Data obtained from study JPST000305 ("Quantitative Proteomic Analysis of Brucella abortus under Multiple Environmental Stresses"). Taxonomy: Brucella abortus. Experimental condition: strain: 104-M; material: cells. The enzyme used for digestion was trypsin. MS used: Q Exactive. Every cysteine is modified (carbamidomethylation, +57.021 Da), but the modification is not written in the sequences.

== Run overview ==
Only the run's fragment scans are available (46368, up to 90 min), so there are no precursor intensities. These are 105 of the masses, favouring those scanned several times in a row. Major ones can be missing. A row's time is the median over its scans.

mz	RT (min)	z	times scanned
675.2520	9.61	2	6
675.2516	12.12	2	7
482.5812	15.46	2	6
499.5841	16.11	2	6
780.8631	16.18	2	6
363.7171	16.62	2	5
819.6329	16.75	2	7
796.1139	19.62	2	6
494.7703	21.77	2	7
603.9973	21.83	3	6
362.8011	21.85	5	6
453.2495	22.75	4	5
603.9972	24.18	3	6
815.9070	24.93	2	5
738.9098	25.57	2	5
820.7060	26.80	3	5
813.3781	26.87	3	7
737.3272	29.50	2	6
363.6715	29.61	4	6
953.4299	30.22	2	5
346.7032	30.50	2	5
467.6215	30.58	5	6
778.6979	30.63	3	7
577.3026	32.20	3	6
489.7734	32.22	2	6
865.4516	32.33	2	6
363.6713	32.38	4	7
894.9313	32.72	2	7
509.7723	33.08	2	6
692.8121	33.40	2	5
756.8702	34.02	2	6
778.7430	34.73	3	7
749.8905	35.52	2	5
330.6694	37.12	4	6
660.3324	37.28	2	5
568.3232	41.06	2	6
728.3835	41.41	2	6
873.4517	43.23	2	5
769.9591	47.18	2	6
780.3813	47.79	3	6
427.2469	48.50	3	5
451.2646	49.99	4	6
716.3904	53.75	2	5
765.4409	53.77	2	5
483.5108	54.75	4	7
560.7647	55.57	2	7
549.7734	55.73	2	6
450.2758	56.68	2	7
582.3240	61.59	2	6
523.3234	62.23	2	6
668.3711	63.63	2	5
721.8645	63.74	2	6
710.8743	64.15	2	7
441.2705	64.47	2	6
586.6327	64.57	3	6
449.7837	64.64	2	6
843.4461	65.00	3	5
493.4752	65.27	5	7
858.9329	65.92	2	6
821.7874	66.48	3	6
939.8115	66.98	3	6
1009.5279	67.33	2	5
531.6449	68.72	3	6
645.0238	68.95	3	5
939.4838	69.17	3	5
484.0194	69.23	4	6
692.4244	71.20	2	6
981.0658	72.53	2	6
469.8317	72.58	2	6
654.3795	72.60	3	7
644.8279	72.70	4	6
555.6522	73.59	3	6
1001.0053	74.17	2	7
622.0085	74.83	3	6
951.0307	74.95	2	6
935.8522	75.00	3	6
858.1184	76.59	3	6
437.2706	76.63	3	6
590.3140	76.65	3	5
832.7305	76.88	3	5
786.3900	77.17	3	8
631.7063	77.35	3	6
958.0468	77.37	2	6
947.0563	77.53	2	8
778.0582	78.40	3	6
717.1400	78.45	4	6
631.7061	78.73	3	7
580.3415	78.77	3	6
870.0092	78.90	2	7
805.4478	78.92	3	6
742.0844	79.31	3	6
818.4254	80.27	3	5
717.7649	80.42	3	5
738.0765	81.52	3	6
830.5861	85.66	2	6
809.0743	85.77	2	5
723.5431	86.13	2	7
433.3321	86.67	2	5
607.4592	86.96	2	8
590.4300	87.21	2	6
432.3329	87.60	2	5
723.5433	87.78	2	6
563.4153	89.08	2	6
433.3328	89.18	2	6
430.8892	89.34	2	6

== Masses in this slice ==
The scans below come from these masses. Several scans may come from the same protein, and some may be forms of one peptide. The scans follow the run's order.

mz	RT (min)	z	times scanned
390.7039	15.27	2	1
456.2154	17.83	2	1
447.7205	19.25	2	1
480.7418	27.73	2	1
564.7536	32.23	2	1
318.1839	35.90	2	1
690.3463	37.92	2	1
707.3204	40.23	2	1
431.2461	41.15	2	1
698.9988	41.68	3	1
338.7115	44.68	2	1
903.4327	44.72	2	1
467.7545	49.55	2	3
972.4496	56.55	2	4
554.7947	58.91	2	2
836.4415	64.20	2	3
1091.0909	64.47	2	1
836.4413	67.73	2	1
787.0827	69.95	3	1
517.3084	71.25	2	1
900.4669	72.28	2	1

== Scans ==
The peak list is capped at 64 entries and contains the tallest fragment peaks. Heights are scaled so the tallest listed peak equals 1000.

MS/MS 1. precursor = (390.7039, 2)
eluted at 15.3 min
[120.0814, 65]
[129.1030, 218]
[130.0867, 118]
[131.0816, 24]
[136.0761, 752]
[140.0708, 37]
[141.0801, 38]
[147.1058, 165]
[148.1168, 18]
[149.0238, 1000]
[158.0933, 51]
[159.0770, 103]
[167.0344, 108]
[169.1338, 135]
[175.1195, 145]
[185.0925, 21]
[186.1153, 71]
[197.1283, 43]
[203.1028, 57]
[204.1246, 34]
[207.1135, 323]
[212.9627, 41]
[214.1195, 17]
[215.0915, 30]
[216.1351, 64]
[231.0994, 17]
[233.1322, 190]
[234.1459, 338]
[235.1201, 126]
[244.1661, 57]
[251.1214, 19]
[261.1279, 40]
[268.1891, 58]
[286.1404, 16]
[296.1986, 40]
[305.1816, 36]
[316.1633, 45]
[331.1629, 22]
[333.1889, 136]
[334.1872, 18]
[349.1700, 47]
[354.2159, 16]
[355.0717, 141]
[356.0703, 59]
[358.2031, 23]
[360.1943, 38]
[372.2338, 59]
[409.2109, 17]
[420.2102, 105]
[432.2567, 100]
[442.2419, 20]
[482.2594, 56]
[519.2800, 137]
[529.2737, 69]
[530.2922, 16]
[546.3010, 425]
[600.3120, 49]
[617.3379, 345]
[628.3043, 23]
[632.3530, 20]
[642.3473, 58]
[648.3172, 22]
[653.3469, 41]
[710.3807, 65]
Identified fragments: y1 175.1195; y3 333.1889; y4 432.2567; y5 546.3010; y6 617.3379; y1-NH3 158.0933; y3-NH3 316.1633; y5-NH3 529.2737; y6-NH3 600.3120; a2 207.1135; Imm-Y 136.0761
Interpretation: YANVSAR
Confidence: 95%
Other contenders: n/a
From: Oxidoreductase, Gfo/Idh/MocA family (BruAb1_2099, Q57AD8)

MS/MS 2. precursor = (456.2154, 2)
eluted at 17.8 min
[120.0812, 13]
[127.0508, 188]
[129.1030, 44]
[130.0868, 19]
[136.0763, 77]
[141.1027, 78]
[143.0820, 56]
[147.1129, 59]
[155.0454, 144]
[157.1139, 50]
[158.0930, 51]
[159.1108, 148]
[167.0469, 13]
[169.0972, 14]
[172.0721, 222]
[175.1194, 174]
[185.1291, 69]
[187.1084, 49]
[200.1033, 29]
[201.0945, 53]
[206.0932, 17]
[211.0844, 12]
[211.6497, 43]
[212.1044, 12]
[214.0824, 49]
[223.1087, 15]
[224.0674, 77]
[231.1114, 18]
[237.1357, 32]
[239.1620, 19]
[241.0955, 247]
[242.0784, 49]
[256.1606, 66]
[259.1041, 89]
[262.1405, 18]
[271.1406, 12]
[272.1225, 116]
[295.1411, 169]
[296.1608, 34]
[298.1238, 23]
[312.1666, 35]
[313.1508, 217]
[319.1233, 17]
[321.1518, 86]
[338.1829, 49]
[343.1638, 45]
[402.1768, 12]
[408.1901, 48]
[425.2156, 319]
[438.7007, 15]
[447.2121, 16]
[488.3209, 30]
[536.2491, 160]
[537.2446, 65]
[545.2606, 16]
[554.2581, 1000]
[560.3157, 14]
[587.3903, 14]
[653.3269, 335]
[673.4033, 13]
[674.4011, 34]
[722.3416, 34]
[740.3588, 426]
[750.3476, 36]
Identified fragments: y1 175.1194; y2 338.1829; y3 425.2156; y4 554.2581; y5 653.3269; y6 740.3588; b2 172.0721; b3 259.1041; y1-NH3 158.0930; y3-NH3 408.1901; y4-H2O 536.2491; y6-H2O 722.3416; b2-NH3 155.0454; b3-H2O 241.0955; b3-NH3 242.0784; a3 231.1114; prec-H2O^2 447.2121; int SV-H2O 169.0972; int SV 187.1084; Imm-Y 136.0763
Interpretation: GNSVESYR
Confidence: 99%
Other contenders: n/a
From: Ribulose-phosphate 3-epimerase (rpe, Q57DQ6)

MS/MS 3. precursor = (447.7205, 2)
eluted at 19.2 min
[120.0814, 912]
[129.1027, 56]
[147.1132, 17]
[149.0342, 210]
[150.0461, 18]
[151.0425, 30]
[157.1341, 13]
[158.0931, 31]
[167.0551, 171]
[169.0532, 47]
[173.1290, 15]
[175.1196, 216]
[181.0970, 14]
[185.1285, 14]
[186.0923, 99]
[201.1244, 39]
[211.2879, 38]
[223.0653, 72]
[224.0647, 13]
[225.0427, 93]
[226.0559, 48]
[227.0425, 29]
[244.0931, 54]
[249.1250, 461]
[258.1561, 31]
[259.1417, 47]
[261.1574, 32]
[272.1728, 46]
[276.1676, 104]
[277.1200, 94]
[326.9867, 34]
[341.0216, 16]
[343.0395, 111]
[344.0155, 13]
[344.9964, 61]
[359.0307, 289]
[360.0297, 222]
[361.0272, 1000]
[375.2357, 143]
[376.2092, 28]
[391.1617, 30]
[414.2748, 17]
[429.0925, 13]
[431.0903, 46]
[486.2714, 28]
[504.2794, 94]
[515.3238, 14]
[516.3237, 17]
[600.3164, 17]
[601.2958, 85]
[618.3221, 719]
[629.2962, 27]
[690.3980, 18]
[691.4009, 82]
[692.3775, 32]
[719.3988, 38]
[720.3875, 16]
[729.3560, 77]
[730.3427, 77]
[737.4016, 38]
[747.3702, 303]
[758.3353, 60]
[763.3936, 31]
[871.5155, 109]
Identified fragments: y1 175.1196; y2 276.1676; y3 375.2357; y4 504.2794; y5 618.3221; y6 747.3702; b2 277.1200; b3 391.1617; y1-NH3 158.0931; y2-H2O 258.1561; y2-NH3 259.1417; y4-H2O 486.2714; y5-H2O 600.3164; y5-NH3 601.2958; y6-H2O 729.3560; y6-NH3 730.3427; a2 249.1250; int VT-CO 173.1290; int VT 201.1244; int EN 244.0931; Imm-F 120.0814
Interpretation: FENEVTR
Confidence: 99%
Other contenders: n/a
From: Glutathione S-transferase family protein (BruAb2_0984, Q576S1)

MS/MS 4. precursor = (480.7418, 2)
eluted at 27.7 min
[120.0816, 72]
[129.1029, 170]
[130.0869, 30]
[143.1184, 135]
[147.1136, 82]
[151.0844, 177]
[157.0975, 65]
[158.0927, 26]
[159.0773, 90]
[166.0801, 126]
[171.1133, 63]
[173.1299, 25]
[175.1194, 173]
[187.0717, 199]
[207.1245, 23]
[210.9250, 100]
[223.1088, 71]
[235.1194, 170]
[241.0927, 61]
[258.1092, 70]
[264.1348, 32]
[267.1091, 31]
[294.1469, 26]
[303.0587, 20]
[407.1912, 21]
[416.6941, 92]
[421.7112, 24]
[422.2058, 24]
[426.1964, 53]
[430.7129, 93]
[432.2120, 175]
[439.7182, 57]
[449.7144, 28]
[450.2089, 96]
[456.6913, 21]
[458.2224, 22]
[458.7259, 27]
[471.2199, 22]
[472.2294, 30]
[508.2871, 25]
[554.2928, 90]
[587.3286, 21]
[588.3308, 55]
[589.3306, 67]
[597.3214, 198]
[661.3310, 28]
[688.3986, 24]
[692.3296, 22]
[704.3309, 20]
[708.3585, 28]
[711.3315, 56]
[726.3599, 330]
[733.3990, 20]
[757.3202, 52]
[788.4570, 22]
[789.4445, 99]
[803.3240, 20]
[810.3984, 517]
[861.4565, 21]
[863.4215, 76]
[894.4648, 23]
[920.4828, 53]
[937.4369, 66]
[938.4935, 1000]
Identified fragments: no ion series assigned
Interpretation: no reliable match

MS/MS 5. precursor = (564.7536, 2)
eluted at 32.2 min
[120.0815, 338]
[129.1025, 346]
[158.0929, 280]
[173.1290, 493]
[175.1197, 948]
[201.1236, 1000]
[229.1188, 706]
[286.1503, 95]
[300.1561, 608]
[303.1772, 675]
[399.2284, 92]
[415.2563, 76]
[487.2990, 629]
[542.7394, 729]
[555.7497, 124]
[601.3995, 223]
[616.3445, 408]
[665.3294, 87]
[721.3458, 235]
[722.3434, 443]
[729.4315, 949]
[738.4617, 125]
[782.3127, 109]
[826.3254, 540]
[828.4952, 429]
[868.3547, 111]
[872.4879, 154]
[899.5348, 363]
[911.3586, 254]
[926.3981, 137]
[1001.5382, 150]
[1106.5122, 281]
Identified fragments: no ion series assigned
Interpretation: no reliable match
A peptide near this m/z would explain some peaks: DLAVIEPSKR (2+), giving y1 175.1197; b2 229.1188; b3 300.1561; y4 487.2990; y5 616.3445; y7 828.4952; y8 899.5348

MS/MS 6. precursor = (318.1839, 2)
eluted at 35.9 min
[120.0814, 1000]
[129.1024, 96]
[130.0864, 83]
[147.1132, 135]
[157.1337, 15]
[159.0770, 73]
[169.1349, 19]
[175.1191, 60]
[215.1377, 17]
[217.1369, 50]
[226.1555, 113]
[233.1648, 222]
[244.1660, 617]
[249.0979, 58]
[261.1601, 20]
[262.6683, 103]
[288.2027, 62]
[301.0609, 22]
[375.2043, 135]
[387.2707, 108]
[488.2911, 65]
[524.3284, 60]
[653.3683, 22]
Identified fragments: no ion series assigned
Interpretation: unassigned

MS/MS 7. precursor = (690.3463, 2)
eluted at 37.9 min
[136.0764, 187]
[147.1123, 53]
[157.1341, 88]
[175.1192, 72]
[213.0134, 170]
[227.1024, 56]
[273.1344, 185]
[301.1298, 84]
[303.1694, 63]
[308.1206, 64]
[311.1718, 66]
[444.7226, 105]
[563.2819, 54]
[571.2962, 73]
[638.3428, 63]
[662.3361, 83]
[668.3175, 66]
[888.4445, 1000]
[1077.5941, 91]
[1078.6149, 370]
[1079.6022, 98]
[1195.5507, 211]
Identified fragments: y1 175.1192; y5 563.2819; y6 662.3361; y8^2 444.7226; y11 1195.5507; b9 888.4445; b4-H2O 311.1718; b6-H2O 571.2962; a2 157.1341; int PE 227.1024; int SGY 308.1206; Imm-Y 136.0764
Interpretation: ALSGYPEVAESTR
Confidence: 99%
Other contenders: n/a
From: Hypothetical sugar-binding protein (BruAb2_0879, Q577B7)

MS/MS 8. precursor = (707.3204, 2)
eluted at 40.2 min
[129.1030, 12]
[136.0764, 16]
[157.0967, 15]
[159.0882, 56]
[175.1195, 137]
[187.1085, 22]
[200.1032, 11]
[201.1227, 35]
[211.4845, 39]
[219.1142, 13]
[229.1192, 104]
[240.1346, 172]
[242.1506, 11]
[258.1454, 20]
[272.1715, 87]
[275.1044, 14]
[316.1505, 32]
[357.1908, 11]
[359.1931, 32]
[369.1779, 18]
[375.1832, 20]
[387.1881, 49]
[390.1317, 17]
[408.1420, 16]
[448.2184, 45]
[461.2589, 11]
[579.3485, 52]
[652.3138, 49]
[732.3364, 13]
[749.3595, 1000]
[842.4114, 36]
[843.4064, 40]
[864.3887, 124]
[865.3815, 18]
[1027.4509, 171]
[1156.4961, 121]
Identified fragments: y1 175.1195; y4 448.2184; y7 749.3595; y7^2 375.1832; y8 864.3887; y9 1027.4509; y10 1156.4961; b3 258.1454; b4 387.1881; y7-NH3 732.3364; b3-H2O 240.1346; b4-H2O 369.1779; a4 359.1931; int SV 187.1085; int VE-CO 201.1227; int VE 229.1192; int SVE 316.1505; int EYD-H2O 390.1317; int EYD 408.1420; Imm-Y 136.0764
Interpretation: ASVEYDPGFGTDR
Confidence: 99%
Other contenders: n/a
From: Oxidoreductase, Gfo/Idh/MocA family (BruAb1_2099, Q57AD8)

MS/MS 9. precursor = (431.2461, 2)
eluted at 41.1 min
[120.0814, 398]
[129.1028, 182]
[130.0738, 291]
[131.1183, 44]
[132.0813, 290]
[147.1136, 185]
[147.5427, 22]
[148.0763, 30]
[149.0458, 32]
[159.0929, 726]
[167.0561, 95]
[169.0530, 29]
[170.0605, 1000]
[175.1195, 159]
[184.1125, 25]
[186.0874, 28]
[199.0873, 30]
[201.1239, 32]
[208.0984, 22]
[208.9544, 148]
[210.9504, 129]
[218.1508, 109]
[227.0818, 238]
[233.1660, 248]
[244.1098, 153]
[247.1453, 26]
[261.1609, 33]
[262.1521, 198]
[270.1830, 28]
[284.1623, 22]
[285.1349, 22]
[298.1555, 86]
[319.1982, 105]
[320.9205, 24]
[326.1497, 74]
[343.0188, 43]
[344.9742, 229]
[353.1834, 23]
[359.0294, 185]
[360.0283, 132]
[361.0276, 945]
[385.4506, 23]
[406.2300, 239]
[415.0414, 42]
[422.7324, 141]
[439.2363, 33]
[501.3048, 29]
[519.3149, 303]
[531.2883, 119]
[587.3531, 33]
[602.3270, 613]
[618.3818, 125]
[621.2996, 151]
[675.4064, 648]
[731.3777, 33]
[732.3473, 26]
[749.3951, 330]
Identified fragments: y1 147.1136; y2 218.1508; y3 319.1982; y4 406.2300; y5 519.3149; y6 618.3818; y7 675.4064; b2 244.1098; y1-H2O 129.1028; y2-NH3 201.1239; y5-H2O 501.3048; prec-NH3^2 422.7324; int GVL 270.1830; Imm-W 159.0929
Interpretation: WGVLSTAK
Confidence: 99%
Other contenders: n/a
From: Oxidoreductase, Gfo/Idh/MocA family (BruAb1_2099, Q57AD8)

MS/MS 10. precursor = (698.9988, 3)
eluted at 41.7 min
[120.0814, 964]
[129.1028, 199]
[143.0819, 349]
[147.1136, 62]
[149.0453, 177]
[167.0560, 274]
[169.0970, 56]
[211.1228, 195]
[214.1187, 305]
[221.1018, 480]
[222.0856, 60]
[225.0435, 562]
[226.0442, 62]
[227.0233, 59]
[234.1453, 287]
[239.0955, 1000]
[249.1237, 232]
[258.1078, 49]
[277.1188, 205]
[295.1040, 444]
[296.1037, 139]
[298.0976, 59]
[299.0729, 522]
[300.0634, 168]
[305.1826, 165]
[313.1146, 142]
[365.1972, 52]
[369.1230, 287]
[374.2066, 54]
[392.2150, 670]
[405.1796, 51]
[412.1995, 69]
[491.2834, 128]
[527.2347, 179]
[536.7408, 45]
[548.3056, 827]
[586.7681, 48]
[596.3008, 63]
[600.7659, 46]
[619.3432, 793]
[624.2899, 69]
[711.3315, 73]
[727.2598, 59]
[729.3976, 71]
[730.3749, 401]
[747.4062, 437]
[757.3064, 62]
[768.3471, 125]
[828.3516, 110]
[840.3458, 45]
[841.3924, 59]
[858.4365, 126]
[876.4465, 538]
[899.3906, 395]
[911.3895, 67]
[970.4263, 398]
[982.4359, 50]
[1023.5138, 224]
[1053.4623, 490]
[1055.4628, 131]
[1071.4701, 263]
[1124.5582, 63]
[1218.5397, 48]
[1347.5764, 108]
Identified fragments: no ion series assigned
Interpretation: none found

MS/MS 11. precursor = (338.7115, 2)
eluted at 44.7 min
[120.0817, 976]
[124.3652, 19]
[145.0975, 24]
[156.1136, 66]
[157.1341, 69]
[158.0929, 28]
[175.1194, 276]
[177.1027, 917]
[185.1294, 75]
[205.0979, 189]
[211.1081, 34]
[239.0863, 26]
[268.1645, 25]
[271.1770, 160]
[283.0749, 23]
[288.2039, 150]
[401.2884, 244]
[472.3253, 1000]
Identified fragments: no ion series assigned
Interpretation: no peptide assigned

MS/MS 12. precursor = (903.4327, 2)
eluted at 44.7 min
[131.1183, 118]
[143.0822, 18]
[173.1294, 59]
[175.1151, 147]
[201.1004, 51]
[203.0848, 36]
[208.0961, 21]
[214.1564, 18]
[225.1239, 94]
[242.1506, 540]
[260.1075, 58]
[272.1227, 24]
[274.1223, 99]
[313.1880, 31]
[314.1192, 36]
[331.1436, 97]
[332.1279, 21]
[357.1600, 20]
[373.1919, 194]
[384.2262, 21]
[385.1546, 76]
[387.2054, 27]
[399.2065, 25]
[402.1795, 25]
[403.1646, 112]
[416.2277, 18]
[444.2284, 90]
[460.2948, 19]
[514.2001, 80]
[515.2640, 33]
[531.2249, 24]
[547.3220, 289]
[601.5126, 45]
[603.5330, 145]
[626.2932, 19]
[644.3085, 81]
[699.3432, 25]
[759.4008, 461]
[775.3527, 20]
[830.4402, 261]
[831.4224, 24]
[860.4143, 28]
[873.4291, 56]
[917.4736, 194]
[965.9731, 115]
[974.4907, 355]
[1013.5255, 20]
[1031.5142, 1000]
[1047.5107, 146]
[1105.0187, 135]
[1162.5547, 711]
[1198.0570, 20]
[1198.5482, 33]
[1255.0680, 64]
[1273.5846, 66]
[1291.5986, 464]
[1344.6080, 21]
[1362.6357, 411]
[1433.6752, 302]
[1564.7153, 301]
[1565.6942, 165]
Identified fragments: y5 547.3220; y7 759.4008; y8 830.4402; y9 917.4736; y10 974.4907; y11 1031.5142; y12 1162.5547; y13 1291.5986; y14 1362.6357; y15 1433.6752; y16 1564.7153; b2 242.1506; b3 373.1919; b4 444.2284; b5 515.2640; b6 644.3085; b7 775.3527; y13-H2O 1273.5846; b2-NH3 225.1239; b6-H2O 626.2932; a2 214.1564; int AA 143.0822; int MA 203.0848; int QM 260.1075; int AAE 272.1227; int MAA 274.1223; int AEM-H2O 314.1192; int QMA 331.1436; int AEM 332.1279; int QMAA 402.1795; int MAAE 403.1646
Interpretation: LQMAAEMGGSAPDSTAIR
Confidence: 99%
Other contenders: n/a
From: Glutathione S-transferase family protein (BruAb2_0984, Q576S1)

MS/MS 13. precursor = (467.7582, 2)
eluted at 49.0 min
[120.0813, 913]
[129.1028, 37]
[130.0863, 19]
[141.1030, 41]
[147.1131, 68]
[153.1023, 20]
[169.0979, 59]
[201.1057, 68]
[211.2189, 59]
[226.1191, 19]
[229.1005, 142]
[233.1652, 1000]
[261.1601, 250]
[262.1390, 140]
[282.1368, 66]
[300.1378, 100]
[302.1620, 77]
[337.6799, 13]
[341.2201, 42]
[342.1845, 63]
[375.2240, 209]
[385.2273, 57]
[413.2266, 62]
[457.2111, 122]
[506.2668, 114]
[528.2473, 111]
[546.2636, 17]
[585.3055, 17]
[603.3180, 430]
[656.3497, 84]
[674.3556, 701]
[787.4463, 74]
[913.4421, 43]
Identified fragments: y1 147.1131; y2 262.1390; y3 375.2240; y4 506.2668; y5 603.3180; y5^2 302.1620; y6 674.3556; y6^2 337.6799; y7 787.4463; b2 261.1601; y1-H2O 129.1028; y1-NH3 130.0863; y5-H2O 585.3055; y6-H2O 656.3497; a2 233.1652; int AP-CO 141.1030; int AP 169.0979; int PM-CO 201.1057; int PM 229.1005; int APM 300.1378; int PML 342.1845; int PMLD 457.2111; Imm-F 120.0813
Interpretation: FIAPMLDK
Confidence: 99%
Other contenders: n/a
From: Ribulose-phosphate 3-epimerase (rpe, Q57DQ6)

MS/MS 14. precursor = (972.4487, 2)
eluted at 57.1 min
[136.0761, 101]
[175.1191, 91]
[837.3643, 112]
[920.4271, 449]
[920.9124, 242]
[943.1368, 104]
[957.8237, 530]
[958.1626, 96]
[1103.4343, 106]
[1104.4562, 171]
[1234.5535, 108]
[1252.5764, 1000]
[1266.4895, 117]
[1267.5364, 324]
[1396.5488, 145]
Identified fragments: no ion series assigned
Interpretation: unknown

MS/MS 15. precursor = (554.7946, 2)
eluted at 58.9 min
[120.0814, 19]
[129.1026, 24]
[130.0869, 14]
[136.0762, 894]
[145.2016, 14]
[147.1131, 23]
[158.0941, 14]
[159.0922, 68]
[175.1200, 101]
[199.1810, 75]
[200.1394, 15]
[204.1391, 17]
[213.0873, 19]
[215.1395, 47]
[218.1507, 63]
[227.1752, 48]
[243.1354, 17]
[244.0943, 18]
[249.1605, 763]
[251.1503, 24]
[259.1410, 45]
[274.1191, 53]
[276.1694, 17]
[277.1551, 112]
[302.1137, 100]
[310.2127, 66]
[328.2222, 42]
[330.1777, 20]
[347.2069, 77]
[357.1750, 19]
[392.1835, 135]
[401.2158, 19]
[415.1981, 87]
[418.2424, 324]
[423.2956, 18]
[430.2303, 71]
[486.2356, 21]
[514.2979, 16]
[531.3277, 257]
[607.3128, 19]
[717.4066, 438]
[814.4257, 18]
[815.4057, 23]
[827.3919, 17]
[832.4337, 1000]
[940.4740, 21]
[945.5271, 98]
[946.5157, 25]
Identified fragments: y1 175.1200; y2 276.1694; y3 347.2069; y4 418.2424; y5 531.3277; y6 717.4066; y7 832.4337; y8 945.5271; b2 277.1551; b3 392.1835; y1-NH3 158.0941; y3-NH3 330.1777; y4-NH3 401.2158; y5-NH3 514.2979; y7-H2O 814.4257; b7-H2O 815.4057; a2 249.1605; int DW-CO 274.1191; int DW 302.1137; int IDW 415.1981; int DWLA 486.2356; Imm-Y 136.0762; Imm-W 159.0922
Interpretation: YIDWLAATR
Confidence: 99%
Other contenders: n/a
From: Glutathione S-transferase family protein (BruAb2_0984, Q576S1)

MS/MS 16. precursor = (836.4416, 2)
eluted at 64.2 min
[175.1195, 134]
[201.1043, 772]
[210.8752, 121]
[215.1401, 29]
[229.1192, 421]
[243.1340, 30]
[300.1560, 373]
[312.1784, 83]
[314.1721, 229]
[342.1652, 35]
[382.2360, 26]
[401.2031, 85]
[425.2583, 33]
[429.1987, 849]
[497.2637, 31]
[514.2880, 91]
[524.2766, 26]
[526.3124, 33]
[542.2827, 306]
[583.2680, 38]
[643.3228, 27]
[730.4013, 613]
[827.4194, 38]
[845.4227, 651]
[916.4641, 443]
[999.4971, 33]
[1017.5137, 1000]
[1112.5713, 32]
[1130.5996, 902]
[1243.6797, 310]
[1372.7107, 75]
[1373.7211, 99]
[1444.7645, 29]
Identified fragments: no ion series assigned
Interpretation: none found

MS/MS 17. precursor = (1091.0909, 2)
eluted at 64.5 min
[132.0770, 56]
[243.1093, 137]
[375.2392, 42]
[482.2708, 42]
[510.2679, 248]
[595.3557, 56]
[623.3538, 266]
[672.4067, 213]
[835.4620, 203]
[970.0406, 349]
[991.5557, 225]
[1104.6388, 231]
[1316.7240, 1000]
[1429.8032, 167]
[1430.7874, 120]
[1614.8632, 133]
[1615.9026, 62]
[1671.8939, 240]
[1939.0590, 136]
Identified fragments: y3 375.2392; y6 672.4067; y7 835.4620; y9 991.5557; y10 1104.6388; y12 1316.7240; y13 1429.8032; y16 1614.8632; y17 1671.8939; y20 1939.0590; y20^2 970.0406; b2 243.1093; b5 510.2679; a5 482.2708
Interpretation: NQPGLGGGALPDIGVYPTVVTR
Confidence: 90%
Other contenders: n/a
From: Oxidoreductase, Gfo/Idh/MocA family (BruAb1_2099, Q57AD8)

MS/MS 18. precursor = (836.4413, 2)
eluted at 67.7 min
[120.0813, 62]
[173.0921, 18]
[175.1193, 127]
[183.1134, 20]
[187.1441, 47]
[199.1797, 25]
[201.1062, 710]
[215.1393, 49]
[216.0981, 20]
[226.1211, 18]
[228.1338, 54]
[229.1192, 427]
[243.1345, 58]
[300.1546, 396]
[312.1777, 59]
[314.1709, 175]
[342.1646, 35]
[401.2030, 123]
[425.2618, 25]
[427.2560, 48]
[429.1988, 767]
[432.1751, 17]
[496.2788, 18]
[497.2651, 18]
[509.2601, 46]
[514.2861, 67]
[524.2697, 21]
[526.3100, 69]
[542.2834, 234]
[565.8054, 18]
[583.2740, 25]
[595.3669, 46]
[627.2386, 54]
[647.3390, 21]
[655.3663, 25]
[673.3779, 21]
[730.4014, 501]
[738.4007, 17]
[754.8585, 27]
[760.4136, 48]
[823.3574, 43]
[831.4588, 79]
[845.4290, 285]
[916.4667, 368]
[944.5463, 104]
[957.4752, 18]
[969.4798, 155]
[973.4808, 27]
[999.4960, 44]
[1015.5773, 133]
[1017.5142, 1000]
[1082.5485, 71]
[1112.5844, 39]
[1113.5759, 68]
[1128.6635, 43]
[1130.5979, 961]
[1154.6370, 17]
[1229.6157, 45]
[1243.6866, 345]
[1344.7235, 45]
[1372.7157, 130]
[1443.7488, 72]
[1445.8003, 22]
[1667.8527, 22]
Identified fragments: no ion series assigned
Interpretation: no peptide assigned
A peptide near this m/z would explain some peaks: INTTDIALAIENASVK (2+), giving b2 228.1338; y6 647.3390; y8 831.4588; y9 944.5463; y10 1015.5773; y11 1128.6635; y12 1243.6866

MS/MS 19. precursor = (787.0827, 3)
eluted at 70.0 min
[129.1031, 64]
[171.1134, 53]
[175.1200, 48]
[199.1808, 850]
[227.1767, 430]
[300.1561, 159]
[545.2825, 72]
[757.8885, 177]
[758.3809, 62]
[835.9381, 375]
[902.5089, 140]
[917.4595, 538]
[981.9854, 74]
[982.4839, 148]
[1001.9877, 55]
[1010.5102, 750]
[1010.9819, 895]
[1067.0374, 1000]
Identified fragments: y1 175.1200; y4 545.2825; y12^2 757.8885; y14^2 835.9381; y15^2 917.4595; y16^2 981.9854; y17^2 1010.5102; y18^2 1067.0374; b2 227.1767; y17-NH3^2 1001.9877; a2 199.1808; int LG 171.1134; int LGE 300.1561; y16^2 M+1 982.4839
Interpretation: LILGEYGVEAELIEERPWSR
Confidence: 90%
Other contenders: n/a
From: Glutathione S-transferase family protein (BruAb2_0984, Q576S1)

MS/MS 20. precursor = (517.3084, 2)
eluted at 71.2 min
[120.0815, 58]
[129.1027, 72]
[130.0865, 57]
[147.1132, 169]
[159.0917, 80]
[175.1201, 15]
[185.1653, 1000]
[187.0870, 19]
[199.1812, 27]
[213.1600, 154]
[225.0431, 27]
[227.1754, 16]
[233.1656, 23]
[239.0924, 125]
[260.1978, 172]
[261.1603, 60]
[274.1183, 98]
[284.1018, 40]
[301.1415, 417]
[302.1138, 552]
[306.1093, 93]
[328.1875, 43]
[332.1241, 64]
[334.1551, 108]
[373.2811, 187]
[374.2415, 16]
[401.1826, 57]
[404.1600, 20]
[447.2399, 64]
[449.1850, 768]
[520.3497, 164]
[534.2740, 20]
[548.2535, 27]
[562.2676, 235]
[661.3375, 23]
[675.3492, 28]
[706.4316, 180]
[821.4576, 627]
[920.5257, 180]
Identified fragments: y1 147.1132; y2 260.1978; y3 373.2811; y4 520.3497; y5 706.4316; y6 821.4576; y7 920.5257; b2 213.1600; b3 328.1875; b5 661.3375; y1-H2O 129.1027; y1-NH3 130.0865; a2 185.1653; int LL-CO 199.1812; int LL 227.1754; int FL-CO 233.1656; int FL 261.1603; int DW-CO 274.1183; int DW 302.1138; int WF 334.1551; int FLL 374.2415; int VDW 401.1826; int WFL 447.2399; int DWF 449.1850; int VDWF 548.2535; int DWFL 562.2676; Imm-F 120.0815; Imm-W 159.0917
Interpretation: LVDWFLLK
Confidence: 99%
Other contenders: n/a
From: Glutathione S-transferase family protein (BruAb2_0984, Q576S1)

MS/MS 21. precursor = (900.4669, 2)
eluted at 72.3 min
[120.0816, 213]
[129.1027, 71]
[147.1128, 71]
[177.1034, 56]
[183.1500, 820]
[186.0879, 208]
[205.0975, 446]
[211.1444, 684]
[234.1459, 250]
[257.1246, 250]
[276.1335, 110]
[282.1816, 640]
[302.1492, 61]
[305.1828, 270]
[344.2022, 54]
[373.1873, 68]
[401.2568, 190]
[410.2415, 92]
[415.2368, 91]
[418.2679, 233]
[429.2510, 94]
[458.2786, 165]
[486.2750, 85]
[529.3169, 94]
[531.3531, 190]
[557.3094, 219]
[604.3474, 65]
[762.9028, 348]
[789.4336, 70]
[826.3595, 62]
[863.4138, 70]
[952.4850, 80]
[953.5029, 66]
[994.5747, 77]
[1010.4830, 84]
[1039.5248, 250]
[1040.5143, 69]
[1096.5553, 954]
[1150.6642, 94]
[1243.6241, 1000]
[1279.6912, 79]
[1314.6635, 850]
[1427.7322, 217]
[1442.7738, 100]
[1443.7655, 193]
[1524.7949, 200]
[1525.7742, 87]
Identified fragments: y1 147.1128; y2 234.1459; y3 305.1828; y4 418.2679; y5 531.3531; y7 789.4336; y9 1039.5248; y10 1096.5553; y11 1243.6241; y12 1314.6635; y13 1427.7322; y14 1524.7949; y14^2 762.9028; b2 205.0975; b3 276.1335; b4 373.1873; b5 486.2750; b6 557.3094; y1-H2O 129.1027; a2 177.1034; a5 458.2786; a6 529.3169; int PL-CO 183.1500; int PL 211.1444; int APL 282.1816; int PLAF 429.2510; Imm-F 120.0816
Interpretation: FGAPLAFGSYEELLASK
Confidence: 99%
Other contenders: n/a
From: Oxidoreductase, Gfo/Idh/MocA family (BruAb1_2099, Q57AD8)

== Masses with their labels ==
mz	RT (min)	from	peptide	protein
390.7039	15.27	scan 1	YANVSAR	Oxidoreductase, Gfo/Idh/MocA family (Q57AD8)
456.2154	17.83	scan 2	GNSVESYR	rpe
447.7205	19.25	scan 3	FENEVTR	Glutathione S-transferase family protein (Q576S1)
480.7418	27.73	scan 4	unknown	-
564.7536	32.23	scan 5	unknown	-
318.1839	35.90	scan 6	unknown	-
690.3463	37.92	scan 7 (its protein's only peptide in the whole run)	ALSGYPEVAESTR	Hypothetical sugar-binding protein (Q577B7) (rests on one peptide)
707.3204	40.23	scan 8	ASVEYDPGFGTDR	Oxidoreductase, Gfo/Idh/MocA family (Q57AD8)
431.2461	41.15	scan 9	WGVLSTAK	Oxidoreductase, Gfo/Idh/MocA family (Q57AD8)
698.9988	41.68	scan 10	unknown	-
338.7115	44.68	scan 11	unknown	-
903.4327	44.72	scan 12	LQMAAEMGGSAPDSTAIR	Glutathione S-transferase family protein (Q576S1)
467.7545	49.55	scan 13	FIAPMLDK	rpe
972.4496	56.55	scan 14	unknown	-
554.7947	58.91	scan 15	YIDWLAATR	Glutathione S-transferase family protein (Q576S1)
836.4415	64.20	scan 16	unknown	-
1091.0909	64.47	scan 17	NQPGLGGGALPDIGVYPTVVTR	Oxidoreductase, Gfo/Idh/MocA family (Q57AD8)
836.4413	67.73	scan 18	unknown	-
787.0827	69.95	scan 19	LILGEYGVEAELIEERPWSR	Glutathione S-transferase family protein (Q576S1)
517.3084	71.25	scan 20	LVDWFLLK	Glutathione S-transferase family protein (Q576S1)
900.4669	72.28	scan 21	FGAPLAFGSYEELLASK	Oxidoreductase, Gfo/Idh/MocA family (Q57AD8)

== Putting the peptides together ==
- Scans 1, 8, 9, 17 and 21: 5 peptides of Oxidoreductase, Gfo/Idh/MocA family (BruAb1_2099, Q57AD8). These scans cover residues 4-11, 47-63, 164-185 and 197-216 of its 328 residues.
- Scans 2 and 13: 2 peptides of Ribulose-phosphate 3-epimerase (rpe, Q57DQ6). These scans cover residues 149-156 and 202-209 of its 225 residues.
- Scans 3, 12, 15, 19 and 20: 5 peptides of Glutathione S-transferase family protein (BruAb2_0984, Q576S1). These scans cover residues 18-37, 98-112, 122-139 and 151-159 of its 230 residues.